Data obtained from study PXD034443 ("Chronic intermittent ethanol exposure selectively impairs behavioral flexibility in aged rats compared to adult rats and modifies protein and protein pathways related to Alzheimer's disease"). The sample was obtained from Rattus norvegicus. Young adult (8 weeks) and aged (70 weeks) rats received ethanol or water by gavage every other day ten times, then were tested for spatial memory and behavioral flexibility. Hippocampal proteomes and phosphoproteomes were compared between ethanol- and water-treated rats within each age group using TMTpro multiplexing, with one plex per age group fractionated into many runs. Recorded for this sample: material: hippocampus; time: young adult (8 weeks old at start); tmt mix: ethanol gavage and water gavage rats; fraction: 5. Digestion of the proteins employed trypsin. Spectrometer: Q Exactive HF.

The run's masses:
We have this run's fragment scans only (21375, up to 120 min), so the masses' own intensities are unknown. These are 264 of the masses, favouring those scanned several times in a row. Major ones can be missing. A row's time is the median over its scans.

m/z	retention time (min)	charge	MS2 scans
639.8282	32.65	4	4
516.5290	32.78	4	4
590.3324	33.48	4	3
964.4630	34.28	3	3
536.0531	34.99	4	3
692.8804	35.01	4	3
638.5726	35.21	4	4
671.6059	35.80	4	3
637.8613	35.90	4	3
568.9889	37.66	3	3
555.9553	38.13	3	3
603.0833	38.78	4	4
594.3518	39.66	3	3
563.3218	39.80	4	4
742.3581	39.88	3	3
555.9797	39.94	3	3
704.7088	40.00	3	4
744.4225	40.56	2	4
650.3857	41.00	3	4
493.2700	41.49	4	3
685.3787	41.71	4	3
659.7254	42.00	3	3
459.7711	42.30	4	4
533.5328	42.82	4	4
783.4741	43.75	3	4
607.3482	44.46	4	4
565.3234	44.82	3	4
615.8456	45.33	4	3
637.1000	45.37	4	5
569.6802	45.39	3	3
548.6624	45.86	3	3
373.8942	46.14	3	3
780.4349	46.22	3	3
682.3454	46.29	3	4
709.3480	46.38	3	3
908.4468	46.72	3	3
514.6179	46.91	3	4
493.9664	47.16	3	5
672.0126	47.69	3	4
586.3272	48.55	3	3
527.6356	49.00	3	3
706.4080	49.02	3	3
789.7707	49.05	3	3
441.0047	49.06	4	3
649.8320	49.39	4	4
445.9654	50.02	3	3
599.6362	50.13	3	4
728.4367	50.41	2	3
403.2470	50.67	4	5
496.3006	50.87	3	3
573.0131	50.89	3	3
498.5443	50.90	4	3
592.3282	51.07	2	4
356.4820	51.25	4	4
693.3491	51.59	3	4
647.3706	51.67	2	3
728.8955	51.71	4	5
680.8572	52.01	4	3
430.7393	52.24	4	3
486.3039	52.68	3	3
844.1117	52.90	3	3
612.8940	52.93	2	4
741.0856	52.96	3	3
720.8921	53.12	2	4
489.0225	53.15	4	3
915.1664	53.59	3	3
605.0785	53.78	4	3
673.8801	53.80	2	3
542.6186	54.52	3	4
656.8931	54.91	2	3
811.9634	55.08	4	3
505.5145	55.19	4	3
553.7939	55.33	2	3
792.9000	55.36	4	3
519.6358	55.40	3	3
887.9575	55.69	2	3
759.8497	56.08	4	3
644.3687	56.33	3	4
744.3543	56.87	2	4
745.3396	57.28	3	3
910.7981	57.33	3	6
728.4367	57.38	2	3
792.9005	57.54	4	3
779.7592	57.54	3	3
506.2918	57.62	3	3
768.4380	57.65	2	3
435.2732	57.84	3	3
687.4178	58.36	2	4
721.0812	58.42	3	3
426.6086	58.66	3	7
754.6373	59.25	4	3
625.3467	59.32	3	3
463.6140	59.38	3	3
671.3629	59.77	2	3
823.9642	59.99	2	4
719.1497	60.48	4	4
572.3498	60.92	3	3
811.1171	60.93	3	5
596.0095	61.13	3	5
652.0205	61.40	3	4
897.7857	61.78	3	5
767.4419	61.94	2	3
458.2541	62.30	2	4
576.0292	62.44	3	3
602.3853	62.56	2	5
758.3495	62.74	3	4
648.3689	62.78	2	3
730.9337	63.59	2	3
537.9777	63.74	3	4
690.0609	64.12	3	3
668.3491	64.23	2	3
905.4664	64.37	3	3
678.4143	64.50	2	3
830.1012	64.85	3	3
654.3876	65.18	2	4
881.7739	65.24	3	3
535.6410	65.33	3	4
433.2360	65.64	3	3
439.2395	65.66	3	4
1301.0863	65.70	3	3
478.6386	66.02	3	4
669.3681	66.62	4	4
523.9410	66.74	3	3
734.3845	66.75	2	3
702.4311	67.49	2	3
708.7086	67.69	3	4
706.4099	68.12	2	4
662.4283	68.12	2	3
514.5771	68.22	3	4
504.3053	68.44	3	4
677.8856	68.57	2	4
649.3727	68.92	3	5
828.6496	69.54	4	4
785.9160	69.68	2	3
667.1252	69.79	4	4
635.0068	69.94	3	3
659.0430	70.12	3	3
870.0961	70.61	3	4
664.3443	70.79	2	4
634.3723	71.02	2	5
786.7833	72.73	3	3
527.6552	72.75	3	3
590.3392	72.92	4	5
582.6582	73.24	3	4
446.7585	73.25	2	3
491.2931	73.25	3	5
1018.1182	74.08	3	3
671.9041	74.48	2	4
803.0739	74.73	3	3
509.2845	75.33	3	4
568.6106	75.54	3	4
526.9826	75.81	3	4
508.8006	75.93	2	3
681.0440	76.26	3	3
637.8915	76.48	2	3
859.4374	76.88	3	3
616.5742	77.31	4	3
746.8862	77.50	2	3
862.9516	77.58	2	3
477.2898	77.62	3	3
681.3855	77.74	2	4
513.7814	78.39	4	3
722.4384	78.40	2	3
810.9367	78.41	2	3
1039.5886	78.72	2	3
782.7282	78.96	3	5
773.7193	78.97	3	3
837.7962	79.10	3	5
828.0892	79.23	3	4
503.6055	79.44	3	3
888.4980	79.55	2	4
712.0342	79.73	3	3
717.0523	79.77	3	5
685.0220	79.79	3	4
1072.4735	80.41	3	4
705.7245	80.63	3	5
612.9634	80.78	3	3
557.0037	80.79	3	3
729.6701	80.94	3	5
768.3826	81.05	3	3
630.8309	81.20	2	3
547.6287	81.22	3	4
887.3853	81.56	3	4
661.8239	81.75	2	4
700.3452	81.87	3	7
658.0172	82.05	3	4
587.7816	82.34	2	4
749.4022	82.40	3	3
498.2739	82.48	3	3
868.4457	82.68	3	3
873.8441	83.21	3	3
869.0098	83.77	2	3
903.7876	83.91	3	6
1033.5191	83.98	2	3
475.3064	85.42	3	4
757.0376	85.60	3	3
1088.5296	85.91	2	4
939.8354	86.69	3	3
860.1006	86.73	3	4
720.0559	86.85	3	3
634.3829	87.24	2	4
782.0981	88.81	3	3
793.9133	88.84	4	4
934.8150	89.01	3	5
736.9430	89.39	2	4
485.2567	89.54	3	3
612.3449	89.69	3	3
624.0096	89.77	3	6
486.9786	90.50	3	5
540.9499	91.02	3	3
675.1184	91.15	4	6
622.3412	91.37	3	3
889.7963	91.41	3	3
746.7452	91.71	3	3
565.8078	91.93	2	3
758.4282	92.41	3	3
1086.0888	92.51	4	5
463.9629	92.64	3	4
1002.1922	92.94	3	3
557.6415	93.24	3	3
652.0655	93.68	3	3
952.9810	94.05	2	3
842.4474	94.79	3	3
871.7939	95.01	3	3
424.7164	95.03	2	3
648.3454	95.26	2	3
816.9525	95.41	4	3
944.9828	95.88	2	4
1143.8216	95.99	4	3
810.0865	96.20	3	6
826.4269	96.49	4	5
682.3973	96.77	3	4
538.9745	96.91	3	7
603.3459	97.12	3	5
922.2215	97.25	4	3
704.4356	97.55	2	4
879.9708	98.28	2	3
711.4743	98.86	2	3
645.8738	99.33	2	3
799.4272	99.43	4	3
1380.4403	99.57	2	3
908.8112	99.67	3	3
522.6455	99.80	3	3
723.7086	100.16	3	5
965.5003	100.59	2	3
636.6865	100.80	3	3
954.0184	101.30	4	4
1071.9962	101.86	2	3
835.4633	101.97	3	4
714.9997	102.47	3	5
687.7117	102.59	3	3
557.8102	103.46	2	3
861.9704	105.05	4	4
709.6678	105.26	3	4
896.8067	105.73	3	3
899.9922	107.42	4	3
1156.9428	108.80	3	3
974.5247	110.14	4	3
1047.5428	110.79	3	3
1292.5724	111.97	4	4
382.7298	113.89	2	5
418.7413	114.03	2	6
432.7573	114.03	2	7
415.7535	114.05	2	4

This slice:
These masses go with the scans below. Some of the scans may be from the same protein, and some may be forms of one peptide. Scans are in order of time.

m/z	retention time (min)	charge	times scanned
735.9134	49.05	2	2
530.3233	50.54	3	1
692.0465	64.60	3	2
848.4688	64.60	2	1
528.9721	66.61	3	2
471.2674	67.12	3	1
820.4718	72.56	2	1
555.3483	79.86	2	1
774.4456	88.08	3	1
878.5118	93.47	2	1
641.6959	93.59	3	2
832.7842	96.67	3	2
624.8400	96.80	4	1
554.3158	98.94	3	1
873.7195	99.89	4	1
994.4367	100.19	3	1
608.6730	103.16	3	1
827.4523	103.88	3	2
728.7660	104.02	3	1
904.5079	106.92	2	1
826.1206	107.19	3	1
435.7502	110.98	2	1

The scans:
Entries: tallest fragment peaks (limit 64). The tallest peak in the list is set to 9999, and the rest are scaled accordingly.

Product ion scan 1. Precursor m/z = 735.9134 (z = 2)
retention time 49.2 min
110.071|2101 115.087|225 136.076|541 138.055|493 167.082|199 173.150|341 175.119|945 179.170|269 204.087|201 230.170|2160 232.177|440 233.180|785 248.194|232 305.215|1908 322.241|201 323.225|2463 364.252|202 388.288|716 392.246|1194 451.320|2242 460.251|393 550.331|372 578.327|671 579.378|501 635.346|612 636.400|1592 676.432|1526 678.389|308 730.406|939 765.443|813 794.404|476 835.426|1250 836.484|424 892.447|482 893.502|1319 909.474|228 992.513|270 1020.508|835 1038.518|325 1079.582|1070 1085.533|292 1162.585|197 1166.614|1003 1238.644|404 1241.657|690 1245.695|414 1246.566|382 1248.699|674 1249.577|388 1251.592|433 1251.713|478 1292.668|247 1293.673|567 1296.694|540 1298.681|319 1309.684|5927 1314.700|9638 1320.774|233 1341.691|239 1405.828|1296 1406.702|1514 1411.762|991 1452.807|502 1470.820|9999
Explained peaks: -
Peptide call: not identified

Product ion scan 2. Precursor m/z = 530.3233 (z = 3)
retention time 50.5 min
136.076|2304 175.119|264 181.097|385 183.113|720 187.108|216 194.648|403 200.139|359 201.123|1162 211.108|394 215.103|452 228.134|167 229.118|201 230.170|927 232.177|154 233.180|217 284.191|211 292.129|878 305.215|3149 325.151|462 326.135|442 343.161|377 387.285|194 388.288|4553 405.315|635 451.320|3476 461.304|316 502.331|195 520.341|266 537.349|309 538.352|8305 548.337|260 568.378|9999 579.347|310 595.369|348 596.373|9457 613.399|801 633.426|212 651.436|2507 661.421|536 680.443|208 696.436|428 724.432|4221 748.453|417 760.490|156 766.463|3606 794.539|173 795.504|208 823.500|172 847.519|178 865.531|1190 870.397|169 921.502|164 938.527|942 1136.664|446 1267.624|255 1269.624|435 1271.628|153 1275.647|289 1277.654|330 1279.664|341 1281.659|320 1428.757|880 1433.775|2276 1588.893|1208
Explained peaks: -
Peptide call: no reliable match

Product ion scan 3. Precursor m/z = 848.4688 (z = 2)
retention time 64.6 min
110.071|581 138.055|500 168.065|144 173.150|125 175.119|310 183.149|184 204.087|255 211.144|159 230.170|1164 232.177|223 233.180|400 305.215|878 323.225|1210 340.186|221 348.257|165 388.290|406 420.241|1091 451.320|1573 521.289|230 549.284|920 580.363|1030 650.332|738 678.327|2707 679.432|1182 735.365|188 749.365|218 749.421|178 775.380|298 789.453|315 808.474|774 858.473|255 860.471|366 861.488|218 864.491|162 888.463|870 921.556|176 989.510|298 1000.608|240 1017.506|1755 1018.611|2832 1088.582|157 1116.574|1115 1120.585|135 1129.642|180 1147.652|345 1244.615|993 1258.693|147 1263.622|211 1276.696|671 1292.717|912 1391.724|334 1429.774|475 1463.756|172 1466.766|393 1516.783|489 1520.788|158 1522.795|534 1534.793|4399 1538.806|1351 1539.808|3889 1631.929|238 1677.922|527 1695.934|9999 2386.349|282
Explained peaks: 451.32 -> y(1) | 580.36 -> y(2) | 679.43 -> y(3) | 808.47 -> y(4) | 921.56 -> y(5) | 1018.61 -> y(6) | 1147.65 -> y(7) | 1276.70 -> y(8) | 420.24 -> b(1) | 549.28 -> b(2) | 678.33 -> b(3) | 775.38 -> b(4) | 888.46 -> b(5) | 1017.51 -> b(6) | 1116.57 -> b(7) | 1000.61 -> y(6)-H2O | 1129.64 -> y(7)-H2O | 1258.69 -> y(8)-H2O | 521.29 -> a(2) | 650.33 -> a(3) | 860.47 -> a(5) | 989.51 -> a(6) | 1088.58 -> a(7) | 1695.93 -> p | 340.19 -> int. EPL | 305.22 -> intact tag
Peptide call: (+304.21)-DEEPLEVEK(+304.21)
Confidence in the match: 99%

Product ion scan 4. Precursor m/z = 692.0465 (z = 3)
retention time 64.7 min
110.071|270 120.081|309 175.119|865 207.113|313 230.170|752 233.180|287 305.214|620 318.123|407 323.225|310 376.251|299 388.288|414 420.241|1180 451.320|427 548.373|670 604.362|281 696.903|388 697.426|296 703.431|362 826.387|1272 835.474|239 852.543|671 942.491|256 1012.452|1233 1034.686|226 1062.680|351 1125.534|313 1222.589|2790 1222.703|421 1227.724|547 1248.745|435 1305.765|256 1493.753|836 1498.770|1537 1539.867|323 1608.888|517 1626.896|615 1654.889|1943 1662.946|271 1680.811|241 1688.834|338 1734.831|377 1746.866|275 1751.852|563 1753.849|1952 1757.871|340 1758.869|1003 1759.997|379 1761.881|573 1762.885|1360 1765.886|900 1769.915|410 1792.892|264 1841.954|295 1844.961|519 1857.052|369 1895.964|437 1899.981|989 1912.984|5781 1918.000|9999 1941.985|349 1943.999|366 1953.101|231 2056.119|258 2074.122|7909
Explained peaks: 175.12 -> y(1) | 826.39 -> y(7) | 1012.45 -> y(9) | 1125.53 -> y(10) | 1222.59 -> y(11) | 1654.89 -> y(12) | 420.24 -> b(1) | 852.54 -> b(2) | 1062.68 -> b(4) | 1248.75 -> b(6) | 1305.77 -> b(7) | 696.90 -> b(8)^2+ | 1539.87 -> b(9) | 1626.90 -> b(10) | 318.12 -> y(2)-NH3 | 1608.89 -> b(10)-H2O | 1034.69 -> a(4) | 2074.12 -> p | 120.08 -> immonium F | 305.21 -> intact tag
Peptide call: (+304.21)-DK(+304.21)PLGEGSFSIC(+57.02)R
Confidence in the match: 99%

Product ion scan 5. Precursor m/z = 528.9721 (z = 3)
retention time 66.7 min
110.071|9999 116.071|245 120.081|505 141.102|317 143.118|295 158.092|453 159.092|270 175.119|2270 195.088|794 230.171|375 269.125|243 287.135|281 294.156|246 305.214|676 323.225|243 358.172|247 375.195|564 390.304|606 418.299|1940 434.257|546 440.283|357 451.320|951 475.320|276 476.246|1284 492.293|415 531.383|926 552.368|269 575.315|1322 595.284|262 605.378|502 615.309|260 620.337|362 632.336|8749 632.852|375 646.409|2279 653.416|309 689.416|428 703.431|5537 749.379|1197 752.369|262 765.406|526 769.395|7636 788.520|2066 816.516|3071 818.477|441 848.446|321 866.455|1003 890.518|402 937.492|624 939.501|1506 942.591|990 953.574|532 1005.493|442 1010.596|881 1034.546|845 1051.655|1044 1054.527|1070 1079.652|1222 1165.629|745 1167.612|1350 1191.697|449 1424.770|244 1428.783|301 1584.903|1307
Explained peaks: 175.12 -> y(1) | 375.20 -> y(3) | 476.25 -> y(4) | 575.32 -> y(5) | 632.34 -> y(6) | 769.40 -> y(7) | 939.50 -> y(9) | 1054.53 -> y(10) | 1167.61 -> y(11) | 418.30 -> b(1) | 531.38 -> b(2) | 646.41 -> b(3) | 703.43 -> b(4) | 816.52 -> b(5) | 953.57 -> b(6) | 1010.60 -> b(7) | 158.09 -> y(1)-NH3 | 287.14 -> y(2)-NH3 | 358.17 -> y(3)-NH3 | 615.31 -> y(6)-NH3 | 752.37 -> y(7)-NH3 | 390.30 -> a(1) | 788.52 -> a(5) | 1584.90 -> p | 195.09 -> int. HG | 294.16 -> int. HGV | 110.07 -> immonium H | 305.21 -> intact tag
Peptide call: (+304.21)-LLDGIHGVTAER
Confidence in the match: 99%

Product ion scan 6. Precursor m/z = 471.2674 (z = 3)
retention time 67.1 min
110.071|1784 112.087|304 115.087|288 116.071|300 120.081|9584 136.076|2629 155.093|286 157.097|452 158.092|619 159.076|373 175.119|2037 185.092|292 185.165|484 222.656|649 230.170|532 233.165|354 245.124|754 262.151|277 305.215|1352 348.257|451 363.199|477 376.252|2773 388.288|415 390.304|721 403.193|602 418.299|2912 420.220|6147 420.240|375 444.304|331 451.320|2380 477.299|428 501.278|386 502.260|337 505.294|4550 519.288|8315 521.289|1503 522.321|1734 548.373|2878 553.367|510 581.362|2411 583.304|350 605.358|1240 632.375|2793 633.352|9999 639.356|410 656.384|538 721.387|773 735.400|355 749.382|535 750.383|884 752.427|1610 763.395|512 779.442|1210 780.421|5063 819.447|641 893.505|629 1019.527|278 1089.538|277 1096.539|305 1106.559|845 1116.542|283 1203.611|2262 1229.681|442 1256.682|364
Explained peaks: 175.12 -> y(1) | 262.15 -> y(2) | 363.20 -> y(3) | 420.22 -> y(4) | 519.29 -> y(5) | 632.38 -> y(6) | 779.44 -> y(7) | 376.25 -> b(1) | 505.29 -> b(2) | 633.35 -> b(3) | 780.42 -> b(4) | 893.51 -> b(5) | 158.09 -> y(1)-NH3 | 245.12 -> y(2)-NH3 | 403.19 -> y(4)-NH3 | 501.28 -> y(5)-H2O | 502.26 -> y(5)-NH3 | 763.40 -> b(4)-NH3 | 348.26 -> a(1) | 477.30 -> a(2) | 605.36 -> a(3) | 752.43 -> a(4) | 157.10 -> int. VG | 159.08 -> int. GT | 112.09 -> immonium R-NH3 | 120.08 -> immonium F | 305.22 -> intact tag
Peptide call: (+304.21)-AEQFLVGTSR
Confidence in the match: 99%

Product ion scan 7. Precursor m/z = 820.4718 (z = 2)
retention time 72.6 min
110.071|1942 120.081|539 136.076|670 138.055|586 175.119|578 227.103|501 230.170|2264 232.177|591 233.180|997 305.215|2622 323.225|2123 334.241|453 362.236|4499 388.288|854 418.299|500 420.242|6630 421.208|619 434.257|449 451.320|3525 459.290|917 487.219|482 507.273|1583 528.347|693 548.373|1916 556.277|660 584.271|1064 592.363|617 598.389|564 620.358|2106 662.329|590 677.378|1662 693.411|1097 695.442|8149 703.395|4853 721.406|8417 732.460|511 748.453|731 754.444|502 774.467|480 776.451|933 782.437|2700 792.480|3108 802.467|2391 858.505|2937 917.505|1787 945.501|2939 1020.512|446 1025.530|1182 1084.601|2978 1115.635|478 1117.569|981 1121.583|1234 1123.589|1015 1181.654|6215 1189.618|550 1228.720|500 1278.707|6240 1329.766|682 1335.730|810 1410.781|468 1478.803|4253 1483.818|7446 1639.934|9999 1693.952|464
Explained peaks: 451.32 -> y(1) | 598.39 -> y(2) | 695.44 -> y(3) | 858.51 -> y(4) | 1084.60 -> y(6) | 1181.65 -> y(7) | 1278.71 -> y(8) | 362.24 -> b(1) | 459.29 -> b(2) | 782.44 -> b(5) | 945.50 -> b(6) | 1189.62 -> b(8) | 334.24 -> a(1) | 528.35 -> a(3) | 754.44 -> a(5) | 917.51 -> a(6) | 1639.93 -> p | 421.21 -> int. PPPE | 487.22 -> int. PPEY | 584.27 -> int. PPPEY | 120.08 -> immonium F | 136.08 -> immonium Y | 305.22 -> intact tag
Peptide call: (+304.21)-GPPPEYPFK(+304.21)
Confidence in the match: 99%

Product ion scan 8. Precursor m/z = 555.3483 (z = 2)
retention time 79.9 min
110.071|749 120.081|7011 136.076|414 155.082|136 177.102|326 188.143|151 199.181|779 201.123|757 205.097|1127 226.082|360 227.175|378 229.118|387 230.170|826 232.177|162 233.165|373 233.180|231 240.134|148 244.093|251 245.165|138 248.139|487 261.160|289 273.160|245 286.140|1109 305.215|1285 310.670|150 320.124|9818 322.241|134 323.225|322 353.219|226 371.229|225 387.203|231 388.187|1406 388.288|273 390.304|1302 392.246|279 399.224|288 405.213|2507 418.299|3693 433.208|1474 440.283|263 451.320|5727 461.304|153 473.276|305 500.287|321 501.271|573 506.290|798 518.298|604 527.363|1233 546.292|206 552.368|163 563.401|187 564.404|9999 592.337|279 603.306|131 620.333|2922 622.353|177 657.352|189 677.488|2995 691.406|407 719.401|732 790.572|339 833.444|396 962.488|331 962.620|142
Explained peaks: 451.32 -> y(1) | 564.40 -> y(2) | 677.49 -> y(3) | 790.57 -> y(4) | 962.62 -> y(6) | 205.10 -> b(2) | 320.12 -> b(3) | 433.21 -> b(4) | 546.29 -> b(5) | 177.10 -> a(2) | 405.21 -> a(4) | 518.30 -> a(5) | 199.18 -> int. LI-CO | 201.12 -> int. DL-CO | 227.18 -> int. LI | 229.12 -> int. DL | 286.14 -> int. GDL | 399.22 -> int. GDLI | 120.08 -> immonium F | 305.22 -> intact tag
Peptide call: FGDLILK(+304.21)
Confidence in the match: 90%
Lower-ranked matches: FGDLLLK(+304.21), probability 10%
These differ only by I and L, which have the same mass.

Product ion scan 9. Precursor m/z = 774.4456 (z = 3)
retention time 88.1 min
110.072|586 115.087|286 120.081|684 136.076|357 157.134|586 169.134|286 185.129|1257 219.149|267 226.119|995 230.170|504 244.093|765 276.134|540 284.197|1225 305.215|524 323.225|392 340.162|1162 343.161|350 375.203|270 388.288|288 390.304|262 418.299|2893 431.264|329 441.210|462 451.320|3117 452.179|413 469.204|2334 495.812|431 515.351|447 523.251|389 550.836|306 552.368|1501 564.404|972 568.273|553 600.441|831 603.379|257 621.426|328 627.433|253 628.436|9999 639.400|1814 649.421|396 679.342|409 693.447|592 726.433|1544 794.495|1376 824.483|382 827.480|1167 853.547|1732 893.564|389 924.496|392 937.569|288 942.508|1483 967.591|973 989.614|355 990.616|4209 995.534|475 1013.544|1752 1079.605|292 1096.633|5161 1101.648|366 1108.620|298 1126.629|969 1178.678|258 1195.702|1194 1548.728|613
Explained peaks: 451.32 -> y(1) | 552.37 -> y(2) | 639.40 -> y(3) | 726.43 -> y(4) | 827.48 -> y(5) | 942.51 -> y(6) | 1013.54 -> y(7) | 1126.63 -> y(8) | 418.30 -> b(1) | 515.35 -> b(2) | 628.44 -> b(3) | 853.55 -> b(5) | 967.59 -> b(6) | 1096.63 -> b(7) | 1195.70 -> b(8) | 924.50 -> y(6)-H2O | 995.53 -> y(7)-H2O | 1108.62 -> y(8)-H2O | 1079.61 -> b(7)-NH3 | 1178.68 -> b(8)-NH3 | 390.30 -> a(1) | 600.44 -> a(3) | 157.13 -> int. IA-CO | 185.13 -> int. IA | 226.12 -> int. PQ | 244.09 -> int. NE | 284.20 -> int. VIA | 340.16 -> int. PQN | 343.16 -> int. NEV | 469.20 -> int. PQNE | 568.27 -> int. PQNEV | 679.34 -> int. PLPQNE | 305.22 -> intact tag
Peptide call: (+304.21)-LPLPQNEVIADTSSTK(+304.21)
Confidence in the match: 99%

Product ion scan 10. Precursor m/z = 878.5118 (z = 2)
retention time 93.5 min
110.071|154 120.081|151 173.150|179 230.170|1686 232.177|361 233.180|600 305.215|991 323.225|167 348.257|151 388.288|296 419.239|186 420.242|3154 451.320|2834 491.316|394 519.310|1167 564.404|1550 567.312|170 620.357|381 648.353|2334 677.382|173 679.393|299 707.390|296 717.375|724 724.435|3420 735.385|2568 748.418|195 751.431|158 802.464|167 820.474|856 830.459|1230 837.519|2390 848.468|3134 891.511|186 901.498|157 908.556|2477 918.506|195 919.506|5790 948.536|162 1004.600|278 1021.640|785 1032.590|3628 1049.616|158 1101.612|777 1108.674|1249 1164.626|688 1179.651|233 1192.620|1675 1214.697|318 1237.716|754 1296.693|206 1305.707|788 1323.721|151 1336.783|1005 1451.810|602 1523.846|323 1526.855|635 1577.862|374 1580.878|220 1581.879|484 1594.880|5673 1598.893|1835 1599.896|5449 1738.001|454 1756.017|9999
Explained peaks: 451.32 -> y(1) | 564.40 -> y(2) | 724.44 -> y(3) | 837.52 -> y(4) | 908.56 -> y(5) | 1021.64 -> y(6) | 1108.67 -> y(7) | 1237.72 -> y(8) | 1336.78 -> y(9) | 420.24 -> b(1) | 519.31 -> b(2) | 648.35 -> b(3) | 735.39 -> b(4) | 848.47 -> b(5) | 919.51 -> b(6) | 1032.59 -> b(7) | 1192.62 -> b(8) | 1305.71 -> b(9) | 717.38 -> b(4)-H2O | 830.46 -> b(5)-H2O | 901.50 -> b(6)-H2O | 491.32 -> a(2) | 620.36 -> a(3) | 707.39 -> a(4) | 820.47 -> a(5) | 891.51 -> a(6) | 1004.60 -> a(7) | 1164.63 -> a(8) | 1756.02 -> p | 305.22 -> intact tag
Peptide call: (+304.21)-DVESLALC(+57.02)LK(+304.21)
Confidence in the match: 99%

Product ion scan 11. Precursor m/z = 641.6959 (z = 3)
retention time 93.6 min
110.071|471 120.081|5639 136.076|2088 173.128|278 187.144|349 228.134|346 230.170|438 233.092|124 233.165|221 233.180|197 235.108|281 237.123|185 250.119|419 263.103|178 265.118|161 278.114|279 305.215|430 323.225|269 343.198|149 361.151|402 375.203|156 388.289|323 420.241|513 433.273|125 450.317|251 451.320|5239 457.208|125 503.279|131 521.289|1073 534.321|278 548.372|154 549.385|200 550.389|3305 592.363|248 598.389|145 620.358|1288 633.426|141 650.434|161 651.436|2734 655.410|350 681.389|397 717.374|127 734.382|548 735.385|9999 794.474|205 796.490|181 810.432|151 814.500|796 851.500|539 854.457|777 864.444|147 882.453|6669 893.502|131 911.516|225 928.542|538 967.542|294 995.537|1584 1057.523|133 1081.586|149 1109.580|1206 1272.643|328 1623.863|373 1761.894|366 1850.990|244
Explained peaks: 451.32 -> y(1) | 550.39 -> y(2) | 651.44 -> y(3) | 814.50 -> y(4) | 928.54 -> y(5) | 420.24 -> b(1) | 521.29 -> b(2) | 620.36 -> b(3) | 735.39 -> b(4) | 882.45 -> b(5) | 995.54 -> b(6) | 1109.58 -> b(7) | 1272.64 -> b(8) | 633.43 -> y(3)-H2O | 796.49 -> y(4)-H2O | 911.52 -> y(5)-NH3 | 503.28 -> b(2)-H2O | 717.37 -> b(4)-H2O | 864.44 -> b(5)-H2O | 592.36 -> a(3) | 854.46 -> a(5) | 967.54 -> a(6) | 1081.59 -> a(7) | 228.13 -> int. LN | 235.11 -> int. DF-CO | 237.12 -> int. YT-CO | 250.12 -> int. NY-CO | 263.10 -> int. DF | 265.12 -> int. YT | 278.11 -> int. NY | 375.20 -> int. FLN | 120.08 -> immonium F | 136.08 -> immonium Y | 305.22 -> intact tag
Peptide call: (+304.21)-DTVDFLNYTVK(+304.21)
Confidence in the match: 99%

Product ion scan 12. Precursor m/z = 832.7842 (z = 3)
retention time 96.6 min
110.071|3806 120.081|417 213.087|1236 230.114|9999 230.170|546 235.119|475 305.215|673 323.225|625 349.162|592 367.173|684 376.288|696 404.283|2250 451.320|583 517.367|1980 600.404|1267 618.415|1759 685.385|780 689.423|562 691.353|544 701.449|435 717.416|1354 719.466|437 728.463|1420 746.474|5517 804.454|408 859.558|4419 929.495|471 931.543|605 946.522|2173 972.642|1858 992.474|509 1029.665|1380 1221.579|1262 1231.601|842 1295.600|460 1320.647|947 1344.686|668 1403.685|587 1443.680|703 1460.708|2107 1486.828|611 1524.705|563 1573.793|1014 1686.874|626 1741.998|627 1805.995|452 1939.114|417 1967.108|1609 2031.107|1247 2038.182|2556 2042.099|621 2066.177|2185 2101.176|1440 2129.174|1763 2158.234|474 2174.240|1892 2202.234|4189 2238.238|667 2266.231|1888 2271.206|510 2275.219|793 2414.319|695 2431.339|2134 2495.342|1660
Explained peaks: 230.11 -> y(2) | 367.17 -> y(3) | 691.35 -> y(6) | 946.52 -> y(8) | 1221.58 -> y(10) | 1320.65 -> y(11) | 1524.71 -> y(13) | 404.28 -> b(1) | 517.37 -> b(2) | 618.42 -> b(3) | 746.47 -> b(4) | 859.56 -> b(5) | 972.64 -> b(6) | 1029.67 -> b(7) | 1806.00 -> b(13) | 2031.11 -> b(15) | 213.09 -> y(2)-NH3 | 349.16 -> y(3)-H2O | 929.50 -> y(8)-NH3 | 1403.69 -> y(12)-CH4SO | 1460.71 -> y(13)-CH4SO | 1573.79 -> y(14)-CH4SO | 1686.87 -> y(15)-CH4SO | 600.40 -> b(3)-H2O | 728.46 -> b(4)-H2O | 1486.83 -> b(11)-CH4SO | 1742.00 -> b(13)-CH4SO | 1967.11 -> b(15)-CH4SO | 2066.18 -> b(16)-CH4SO | 376.29 -> a(1) | 235.12 -> int. HP | 110.07 -> immonium H | 305.22 -> intact tag
Peptide call: (+304.21)-VLTQLLGM(+15.99)VC(+57.02)DVRPQVHPN
Confidence in the match: 99%

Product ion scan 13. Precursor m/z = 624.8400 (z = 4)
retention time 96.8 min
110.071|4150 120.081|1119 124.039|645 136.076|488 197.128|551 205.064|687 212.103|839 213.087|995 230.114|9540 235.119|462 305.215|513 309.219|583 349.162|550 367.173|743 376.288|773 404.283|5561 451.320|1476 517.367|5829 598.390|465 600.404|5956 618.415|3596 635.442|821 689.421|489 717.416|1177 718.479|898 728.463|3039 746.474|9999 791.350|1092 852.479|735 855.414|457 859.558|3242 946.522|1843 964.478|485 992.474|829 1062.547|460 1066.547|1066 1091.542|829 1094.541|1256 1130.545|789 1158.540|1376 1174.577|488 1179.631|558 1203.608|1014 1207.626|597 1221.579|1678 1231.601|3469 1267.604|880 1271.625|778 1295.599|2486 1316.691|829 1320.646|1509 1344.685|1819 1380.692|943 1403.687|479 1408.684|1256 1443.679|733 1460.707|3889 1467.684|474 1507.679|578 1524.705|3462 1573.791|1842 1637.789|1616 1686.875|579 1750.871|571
The same neutral mass as scan 12, in a different charge state and at about the same time. Shared peaks include that scan's b(4), b(5), y(2), y(3), y(8), y(10), y(11) and y(13).
Explained peaks: 230.11 -> y(2) | 367.17 -> y(3) | 946.52 -> y(8) | 1221.58 -> y(10) | 1320.65 -> y(11) | 1467.68 -> y(12) | 1524.71 -> y(13) | 1637.79 -> y(14) | 1750.87 -> y(15) | 404.28 -> b(1) | 517.37 -> b(2) | 618.42 -> b(3) | 746.47 -> b(4) | 859.56 -> b(5) | 212.10 -> y(2)-H2O | 213.09 -> y(2)-NH3 | 349.16 -> y(3)-H2O | 1403.69 -> y(12)-CH4SO | 1460.71 -> y(13)-CH4SO | 1507.68 -> y(13)-NH3 | 1573.79 -> y(14)-CH4SO | 1686.88 -> y(15)-CH4SO | 600.40 -> b(3)-H2O | 728.46 -> b(4)-H2O | 376.29 -> a(1) | 718.48 -> a(4) | 205.06 -> int. GM(+15.99) | 235.12 -> int. HP | 110.07 -> immonium H | 305.22 -> intact tag
Peptide call: (+304.21)-VLTQLLGM(+15.99)VC(+57.02)DVRPQVHPN
Confidence in the match: 99%

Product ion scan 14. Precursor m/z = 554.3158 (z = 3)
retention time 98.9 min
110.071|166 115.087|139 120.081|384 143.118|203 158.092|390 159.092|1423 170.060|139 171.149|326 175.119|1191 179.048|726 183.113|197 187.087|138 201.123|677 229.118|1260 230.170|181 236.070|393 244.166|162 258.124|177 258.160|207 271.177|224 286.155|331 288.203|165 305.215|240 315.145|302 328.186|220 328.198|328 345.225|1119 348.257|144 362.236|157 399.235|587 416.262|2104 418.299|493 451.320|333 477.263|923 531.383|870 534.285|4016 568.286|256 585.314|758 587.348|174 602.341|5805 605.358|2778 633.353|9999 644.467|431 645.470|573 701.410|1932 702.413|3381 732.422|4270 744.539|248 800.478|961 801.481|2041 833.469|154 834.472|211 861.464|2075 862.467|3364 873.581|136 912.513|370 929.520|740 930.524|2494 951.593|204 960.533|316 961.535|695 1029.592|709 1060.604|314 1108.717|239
Explained peaks: 175.12 -> y(1) | 288.20 -> y(2) | 345.23 -> y(3) | 416.26 -> y(4) | 602.34 -> y(5) | 701.41 -> y(6) | 800.48 -> y(7) | 929.52 -> y(8) | 362.24 -> b(1) | 477.26 -> b(2) | 534.29 -> b(3) | 633.35 -> b(4) | 732.42 -> b(5) | 861.46 -> b(6) | 960.53 -> b(7) | 158.09 -> y(1)-NH3 | 271.18 -> y(2)-NH3 | 328.20 -> y(3)-NH3 | 399.24 -> y(4)-NH3 | 585.31 -> y(5)-NH3 | 605.36 -> a(4) | 833.47 -> a(6) | 201.12 -> int. VE-CO | 229.12 -> int. VE | 258.12 -> int. WA | 258.16 -> int. VW-CO | 286.16 -> int. VW | 315.15 -> int. WAG | 328.19 -> int. VVE | 159.09 -> immonium W | 305.22 -> intact tag
Peptide call: (+304.21)-GDGVVEVVWAGLR
Confidence in the match: 99%

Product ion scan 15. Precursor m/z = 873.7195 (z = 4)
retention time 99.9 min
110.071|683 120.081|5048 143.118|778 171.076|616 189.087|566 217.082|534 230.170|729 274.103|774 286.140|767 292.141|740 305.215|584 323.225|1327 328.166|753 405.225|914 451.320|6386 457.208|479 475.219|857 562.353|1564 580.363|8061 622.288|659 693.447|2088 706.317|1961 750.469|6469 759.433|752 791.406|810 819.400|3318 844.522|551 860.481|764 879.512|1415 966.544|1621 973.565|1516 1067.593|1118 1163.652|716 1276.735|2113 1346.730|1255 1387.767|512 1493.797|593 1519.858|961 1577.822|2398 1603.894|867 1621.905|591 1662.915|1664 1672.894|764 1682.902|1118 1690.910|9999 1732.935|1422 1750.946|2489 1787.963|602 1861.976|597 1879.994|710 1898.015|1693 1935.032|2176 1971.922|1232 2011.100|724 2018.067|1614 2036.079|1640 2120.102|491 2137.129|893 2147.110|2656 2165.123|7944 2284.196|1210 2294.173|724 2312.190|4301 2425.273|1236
Explained peaks: 451.32 -> y(1) | 580.36 -> y(2) | 693.45 -> y(3) | 750.47 -> y(4) | 879.51 -> y(5) | 966.54 -> y(6) | 1067.59 -> y(7) | 1577.82 -> b(13) | 1690.91 -> b(14) | 1787.96 -> b(15) | 1935.03 -> b(16) | 2036.08 -> b(17) | 2165.12 -> b(18) | 2312.19 -> b(19) | 2425.27 -> b(20) | 1163.65 -> y(8)-NH3 | 1898.02 -> y(14)-NH3 | 1672.89 -> b(14)-H2O | 2018.07 -> b(17)-H2O | 2147.11 -> b(18)-H2O | 2294.17 -> b(19)-H2O | 562.35 -> a(3) | 1662.92 -> a(14) | 2137.13 -> a(18) | 2284.20 -> a(19) | 171.08 -> int. TS-H2O | 189.09 -> int. TS | 217.08 -> int. SE | 274.10 -> int. SEG | 292.14 -> int. PGH | 405.23 -> int. PGHI | 475.22 -> int. PFTE | 622.29 -> int. PFTEF | 110.07 -> immonium H | 120.08 -> immonium F | 305.22 -> intact tag
Peptide call: (+304.21)-DGIEPGHIPGSVNIPFTEFLTSEGLEK(+304.21)
Confidence in the match: 99%

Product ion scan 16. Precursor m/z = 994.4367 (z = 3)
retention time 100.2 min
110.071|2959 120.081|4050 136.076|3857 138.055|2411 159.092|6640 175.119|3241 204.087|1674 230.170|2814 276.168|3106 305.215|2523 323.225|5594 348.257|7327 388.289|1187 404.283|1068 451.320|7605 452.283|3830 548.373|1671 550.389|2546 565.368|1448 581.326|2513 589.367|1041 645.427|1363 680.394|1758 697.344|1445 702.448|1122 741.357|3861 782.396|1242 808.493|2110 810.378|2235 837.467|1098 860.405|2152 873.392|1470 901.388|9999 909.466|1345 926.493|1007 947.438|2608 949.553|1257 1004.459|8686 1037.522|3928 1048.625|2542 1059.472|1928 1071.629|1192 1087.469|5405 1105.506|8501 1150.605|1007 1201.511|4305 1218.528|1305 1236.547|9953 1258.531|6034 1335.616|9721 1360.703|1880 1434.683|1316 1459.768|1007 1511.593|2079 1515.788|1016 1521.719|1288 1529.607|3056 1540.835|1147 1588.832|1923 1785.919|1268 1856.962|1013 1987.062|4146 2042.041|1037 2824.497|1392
Explained peaks: 175.12 -> y(1) | 697.34 -> y(5) | 860.41 -> y(6) | 947.44 -> y(7) | 1004.46 -> y(8) | 1105.51 -> y(9) | 1236.55 -> y(10) | 1335.62 -> y(11) | 1434.68 -> y(12) | 1521.72 -> y(13) | 452.28 -> b(1) | 581.33 -> b(2) | 741.36 -> b(3) | 901.39 -> b(4) | 1087.47 -> b(5) | 1201.51 -> b(6) | 1258.53 -> b(7) | 1218.53 -> y(10)-H2O | 1529.61 -> b(10)-H2O | 873.39 -> a(4) | 1059.47 -> a(5) | 120.08 -> immonium F | 136.08 -> immonium Y | 159.09 -> immonium W | 305.22 -> intact tag
Peptide call: (+304.21)-FEC(+57.02)C(+57.02)WNGSDSVVMTGSYNNFFR
Confidence in the match: 99%

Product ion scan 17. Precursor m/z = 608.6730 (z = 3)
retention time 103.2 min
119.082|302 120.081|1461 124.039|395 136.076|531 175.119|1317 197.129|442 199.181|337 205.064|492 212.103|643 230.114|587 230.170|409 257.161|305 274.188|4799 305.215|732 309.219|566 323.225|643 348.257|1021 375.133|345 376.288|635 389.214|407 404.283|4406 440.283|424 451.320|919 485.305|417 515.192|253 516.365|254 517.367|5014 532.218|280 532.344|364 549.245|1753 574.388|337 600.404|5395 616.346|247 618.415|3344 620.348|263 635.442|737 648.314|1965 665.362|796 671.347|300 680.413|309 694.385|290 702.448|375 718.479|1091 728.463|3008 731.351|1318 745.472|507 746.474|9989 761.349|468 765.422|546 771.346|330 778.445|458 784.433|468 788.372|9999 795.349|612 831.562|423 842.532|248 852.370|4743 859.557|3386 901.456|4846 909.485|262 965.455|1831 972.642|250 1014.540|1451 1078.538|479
Relative to scan 12, this peptide measures about 672.33 Da lighter. Recurring here: that scan's b(1), b(2), b(3), b(4), b(5) and b(6). Moved by the same mass: that scan's y(8) to 274.19 (y(2) here), y(10) to 549.25 (y(4) here), y(11) to 648.31 (y(5) here), y(13) to 852.37 (y(7) here).
Explained peaks: 175.12 -> y(1) | 274.19 -> y(2) | 389.21 -> y(3) | 549.25 -> y(4) | 648.31 -> y(5) | 795.35 -> y(6) | 852.37 -> y(7) | 965.46 -> y(8) | 1078.54 -> y(9) | 404.28 -> b(1) | 517.37 -> b(2) | 618.42 -> b(3) | 746.47 -> b(4) | 859.56 -> b(5) | 972.64 -> b(6) | 257.16 -> y(2)-NH3 | 532.22 -> y(4)-NH3 | 731.35 -> y(6)-CH4SO | 788.37 -> y(7)-CH4SO | 901.46 -> y(8)-CH4SO | 1014.54 -> y(9)-CH4SO | 600.40 -> b(3)-H2O | 728.46 -> b(4)-H2O | 842.53 -> b(5)-NH3 | 376.29 -> a(1) | 718.48 -> a(4) | 831.56 -> a(5) | 205.06 -> int. GM(+15.99) | 212.10 -> int. TQ-H2O | 230.11 -> int. TQ | 375.13 -> int. VC(+57.02)D | 305.22 -> intact tag
Peptide call: (+304.21)-VLTQLLGM(+15.99)VC(+57.02)DVR
Confidence in the match: 99%

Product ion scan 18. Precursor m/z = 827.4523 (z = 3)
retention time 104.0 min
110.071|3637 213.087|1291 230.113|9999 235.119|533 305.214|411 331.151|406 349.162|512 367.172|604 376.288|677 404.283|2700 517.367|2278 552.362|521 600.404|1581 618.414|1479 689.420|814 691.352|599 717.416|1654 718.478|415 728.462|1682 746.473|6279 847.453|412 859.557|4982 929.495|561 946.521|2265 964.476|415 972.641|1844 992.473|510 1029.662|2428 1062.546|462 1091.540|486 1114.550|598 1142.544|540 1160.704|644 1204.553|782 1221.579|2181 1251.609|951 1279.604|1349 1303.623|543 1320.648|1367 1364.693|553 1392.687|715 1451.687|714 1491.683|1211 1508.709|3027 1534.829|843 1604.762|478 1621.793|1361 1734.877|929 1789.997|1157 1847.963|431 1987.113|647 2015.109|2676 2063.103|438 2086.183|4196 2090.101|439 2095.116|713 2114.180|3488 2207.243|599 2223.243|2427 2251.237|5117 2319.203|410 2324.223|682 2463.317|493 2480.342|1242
Against scan 12, this peptide measures about 16.00 Da lighter. Shared peaks include scan 12's b(6), b(7), y(2), y(3), y(6), y(8), y(10) and y(11). Moved by the same mass: that scan's b(13) to 1790.00, b(15) to 2015.11, y(13) to 1508.71.
Explained peaks: 230.11 -> y(2) | 367.17 -> y(3) | 691.35 -> y(6) | 847.45 -> y(7) | 946.52 -> y(8) | 1221.58 -> y(10) | 1320.65 -> y(11) | 1451.69 -> y(12) | 1508.71 -> y(13) | 1621.79 -> y(14) | 1734.88 -> y(15) | 404.28 -> b(1) | 517.37 -> b(2) | 618.41 -> b(3) | 746.47 -> b(4) | 859.56 -> b(5) | 972.64 -> b(6) | 1029.66 -> b(7) | 1160.70 -> b(8) | 1534.83 -> b(11) | 1790.00 -> b(13) | 2015.11 -> b(15) | 2114.18 -> b(16) | 2251.24 -> b(17) | 213.09 -> y(2)-NH3 | 349.16 -> y(3)-H2O | 929.50 -> y(8)-NH3 | 1204.55 -> y(10)-NH3 | 1303.62 -> y(11)-NH3 | 1491.68 -> y(13)-NH3 | 1604.76 -> y(14)-NH3 | 600.40 -> b(3)-H2O | 728.46 -> b(4)-H2O | 376.29 -> a(1) | 718.48 -> a(4) | 1987.11 -> a(15) | 2086.18 -> a(16) | 2223.24 -> a(17) | 2480.34 -> p | 235.12 -> int. HP | 110.07 -> immonium H | 305.21 -> intact tag
Peptide call: (+304.21)-VLTQLLGMVC(+57.02)DVRPQVHPN
Confidence in the match: 99%

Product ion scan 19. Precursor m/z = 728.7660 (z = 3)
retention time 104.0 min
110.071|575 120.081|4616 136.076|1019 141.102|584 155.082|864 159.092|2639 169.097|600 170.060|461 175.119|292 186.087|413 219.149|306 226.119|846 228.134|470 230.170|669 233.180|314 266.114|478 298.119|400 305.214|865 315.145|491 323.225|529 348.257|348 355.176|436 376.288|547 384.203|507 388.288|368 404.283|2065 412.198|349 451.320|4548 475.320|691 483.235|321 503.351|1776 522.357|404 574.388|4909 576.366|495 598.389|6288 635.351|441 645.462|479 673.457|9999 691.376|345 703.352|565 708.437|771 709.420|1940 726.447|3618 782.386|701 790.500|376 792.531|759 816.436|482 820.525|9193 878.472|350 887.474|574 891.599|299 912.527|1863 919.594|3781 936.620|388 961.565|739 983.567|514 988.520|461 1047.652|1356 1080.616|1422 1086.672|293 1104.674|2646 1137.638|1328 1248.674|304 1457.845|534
Explained peaks: 451.32 -> y(1) | 598.39 -> y(2) | 726.45 -> y(3) | 912.53 -> y(4) | 983.57 -> y(5) | 1080.62 -> y(6) | 1137.64 -> y(7) | 404.28 -> b(1) | 503.35 -> b(2) | 574.39 -> b(3) | 673.46 -> b(4) | 820.53 -> b(5) | 919.59 -> b(6) | 1047.65 -> b(7) | 1104.67 -> b(8) | 708.44 -> y(3)-H2O | 709.42 -> y(3)-NH3 | 1248.67 -> y(8)-NH3 | 1086.67 -> b(8)-H2O | 376.29 -> a(1) | 645.46 -> a(4) | 792.53 -> a(5) | 891.60 -> a(6) | 141.10 -> int. PA-CO | 155.08 -> int. GP | 169.10 -> int. PA | 186.09 -> int. QG | 226.12 -> int. GPA | 228.13 -> int. VQ | 315.15 -> int. WQ | 355.18 -> int. PAW | 412.20 -> int. GPAW | 483.24 -> int. PAWQ | 120.08 -> immonium F | 159.09 -> immonium W | 305.21 -> intact tag
Peptide call: (+304.21)-VVAVFVQGPAWQFK(+304.21)
Confidence in the match: 99%

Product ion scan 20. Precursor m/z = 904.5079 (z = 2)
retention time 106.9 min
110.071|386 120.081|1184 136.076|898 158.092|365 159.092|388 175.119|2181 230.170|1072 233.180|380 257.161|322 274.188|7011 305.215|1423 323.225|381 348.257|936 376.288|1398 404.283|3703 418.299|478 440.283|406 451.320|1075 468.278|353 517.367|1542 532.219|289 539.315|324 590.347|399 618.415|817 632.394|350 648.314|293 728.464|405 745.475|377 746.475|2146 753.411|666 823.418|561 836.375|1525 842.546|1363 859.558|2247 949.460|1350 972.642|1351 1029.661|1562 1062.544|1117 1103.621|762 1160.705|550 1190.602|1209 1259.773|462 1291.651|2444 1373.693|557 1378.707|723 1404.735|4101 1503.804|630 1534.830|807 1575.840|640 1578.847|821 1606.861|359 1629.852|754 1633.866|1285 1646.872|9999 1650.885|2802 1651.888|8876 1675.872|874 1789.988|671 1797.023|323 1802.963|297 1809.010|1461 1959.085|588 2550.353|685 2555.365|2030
Relative to scan 17, the neutral mass is about 16.00 Da lighter. Recurring here: scan 17's b(2), b(3), b(4), b(5), b(6), y(1), y(2) and y(5). Shifted by that mass: scan 17's y(7) to 836.38, y(8) to 949.46, y(9) to 1062.54.
Explained peaks: 175.12 -> y(1) | 274.19 -> y(2) | 648.31 -> y(5) | 836.38 -> y(7) | 949.46 -> y(8) | 1062.54 -> y(9) | 1190.60 -> y(10) | 1291.65 -> y(11) | 1404.74 -> y(12) | 404.28 -> b(1) | 517.37 -> b(2) | 618.42 -> b(3) | 746.48 -> b(4) | 859.56 -> b(5) | 972.64 -> b(6) | 1029.66 -> b(7) | 1160.71 -> b(8) | 1259.77 -> b(9) | 1534.83 -> b(11) | 158.09 -> y(1)-NH3 | 257.16 -> y(2)-NH3 | 532.22 -> y(4)-NH3 | 728.46 -> b(4)-H2O | 376.29 -> a(1) | 305.22 -> intact tag
Peptide call: (+304.21)-VLTQLLGMVC(+57.02)DVR
Confidence in the match: 99%

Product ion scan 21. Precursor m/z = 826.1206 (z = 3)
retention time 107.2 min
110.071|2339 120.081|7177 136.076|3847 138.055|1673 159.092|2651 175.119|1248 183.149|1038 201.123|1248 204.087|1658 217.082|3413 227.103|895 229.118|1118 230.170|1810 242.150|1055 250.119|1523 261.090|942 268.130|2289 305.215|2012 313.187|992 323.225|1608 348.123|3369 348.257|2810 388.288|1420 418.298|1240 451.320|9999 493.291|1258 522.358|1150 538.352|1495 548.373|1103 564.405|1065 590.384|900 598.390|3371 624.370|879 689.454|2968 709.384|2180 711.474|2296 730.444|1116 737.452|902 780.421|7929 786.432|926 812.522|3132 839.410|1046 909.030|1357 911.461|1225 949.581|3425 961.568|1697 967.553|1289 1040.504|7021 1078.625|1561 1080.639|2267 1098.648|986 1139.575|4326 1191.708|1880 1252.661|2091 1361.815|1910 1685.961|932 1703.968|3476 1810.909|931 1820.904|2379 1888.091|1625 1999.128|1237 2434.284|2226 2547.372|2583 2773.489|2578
Explained peaks: 451.32 -> y(1) | 598.39 -> y(2) | 711.47 -> y(3) | 812.52 -> y(4) | 949.58 -> y(5) | 1078.63 -> y(6) | 1191.71 -> y(7) | 1361.82 -> y(9) | 1703.97 -> y(13) | 909.03 -> y(14)^2+ | 1888.09 -> y(15) | 217.08 -> b(2) | 348.12 -> b(3) | 1685.96 -> y(13)-H2O | 1999.13 -> y(16)-NH3 | 242.15 -> int. ALG | 313.19 -> int. IQA | 110.07 -> immonium H | 120.08 -> immonium F | 305.22 -> intact tag
Peptide call: TDMIQALGGVEGILEHTLFK(+304.21)
Confidence in the match: 99%

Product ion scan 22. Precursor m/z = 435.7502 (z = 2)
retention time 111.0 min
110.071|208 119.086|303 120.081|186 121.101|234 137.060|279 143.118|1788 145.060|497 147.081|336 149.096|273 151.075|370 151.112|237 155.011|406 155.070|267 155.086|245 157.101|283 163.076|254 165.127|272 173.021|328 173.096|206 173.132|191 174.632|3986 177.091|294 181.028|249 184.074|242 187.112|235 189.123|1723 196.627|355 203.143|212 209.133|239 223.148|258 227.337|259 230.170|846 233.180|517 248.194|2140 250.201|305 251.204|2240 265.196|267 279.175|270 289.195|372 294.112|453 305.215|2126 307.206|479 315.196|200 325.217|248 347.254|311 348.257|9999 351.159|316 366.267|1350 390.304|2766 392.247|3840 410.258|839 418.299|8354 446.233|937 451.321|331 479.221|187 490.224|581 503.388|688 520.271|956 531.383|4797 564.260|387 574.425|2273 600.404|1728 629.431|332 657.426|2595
Explained peaks: -
Peptide call: none found

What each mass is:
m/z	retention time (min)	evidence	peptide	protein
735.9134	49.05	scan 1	unassigned	-
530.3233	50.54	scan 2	unassigned	-
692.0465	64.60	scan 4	(+304.21)-DK(+304.21)PLGEGSFSIC(+57.02)R	Rps6ka5
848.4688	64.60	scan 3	(+304.21)-DEEPLEVEK(+304.21)	Palm3
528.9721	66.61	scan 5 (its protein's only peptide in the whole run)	(+304.21)-LLDGIHGVTAER	Ulk1 (rests on one peptide)
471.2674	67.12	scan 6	(+304.21)-AEQFLVGTSR	Eml4
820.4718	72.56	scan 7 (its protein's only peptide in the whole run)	(+304.21)-GPPPEYPFK(+304.21)	Amot (rests on one peptide)
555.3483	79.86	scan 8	FGDLILK(+304.21)	Prpf8
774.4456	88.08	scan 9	(+304.21)-LPLPQNEVIADTSSTK(+304.21)	Eml4
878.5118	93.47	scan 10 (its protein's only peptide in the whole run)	(+304.21)-DVESLALC(+57.02)LK(+304.21)	Faah (rests on one peptide)
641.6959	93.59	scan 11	(+304.21)-DTVDFLNYTVK(+304.21)	Eps8
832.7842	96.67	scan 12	(+304.21)-VLTQLLGM(+15.99)VC(+57.02)DVRPQVHPN	Atp6v1g2
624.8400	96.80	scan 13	(+304.21)-VLTQLLGM(+15.99)VC(+57.02)DVRPQVHPN	Atp6v1g2
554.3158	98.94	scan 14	(+304.21)-GDGVVEVVWAGLR	Palm3
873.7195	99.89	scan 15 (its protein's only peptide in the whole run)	(+304.21)-DGIEPGHIPGSVNIPFTEFLTSEGLEK(+304.21)	Mpst (rests on one peptide)
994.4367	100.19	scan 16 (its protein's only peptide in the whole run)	(+304.21)-FEC(+57.02)C(+57.02)WNGSDSVVMTGSYNNFFR	Ppp2r2a (rests on one peptide)
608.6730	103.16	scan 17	(+304.21)-VLTQLLGM(+15.99)VC(+57.02)DVR	Atp6v1g2
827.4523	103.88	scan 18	(+304.21)-VLTQLLGMVC(+57.02)DVRPQVHPN	Atp6v1g2
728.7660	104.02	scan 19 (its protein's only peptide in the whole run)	(+304.21)-VVAVFVQGPAWQFK(+304.21)	Cdc73 (rests on one peptide)
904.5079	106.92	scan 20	(+304.21)-VLTQLLGMVC(+57.02)DVR	Atp6v1g2
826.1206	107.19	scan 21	TDMIQALGGVEGILEHTLFK(+304.21)	Prpf8
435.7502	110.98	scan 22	unassigned	-

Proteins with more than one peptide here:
- Scans 3 and 14: 2 peptides of RCG51505, isoform CRA_a (Palm3, A6IYB5). These scans cover residues 224-236 and 473-481 of its 733 residues.
- Scans 6 and 9: 2 peptides of Echinoderm microtubule-associated protein-like 4 (Eml4, A0A8I6A8G5). These scans cover residues 563-572 and 868-883 of its 968 residues.
- Scans 8 and 21: 2 peptides of Pre-mRNA-processing-splicing factor 8 (Prpf8, G3V6H2). These scans cover residues 1472-1491 and 1902-1908 of its 2335 residues.
- Scans 12, 13, 17, 18 and 20: 2 peptides of V-type proton ATPase subunit G (Atp6v1g2, F7EMR7). These scans cover residues 95-113 of its 118 residues.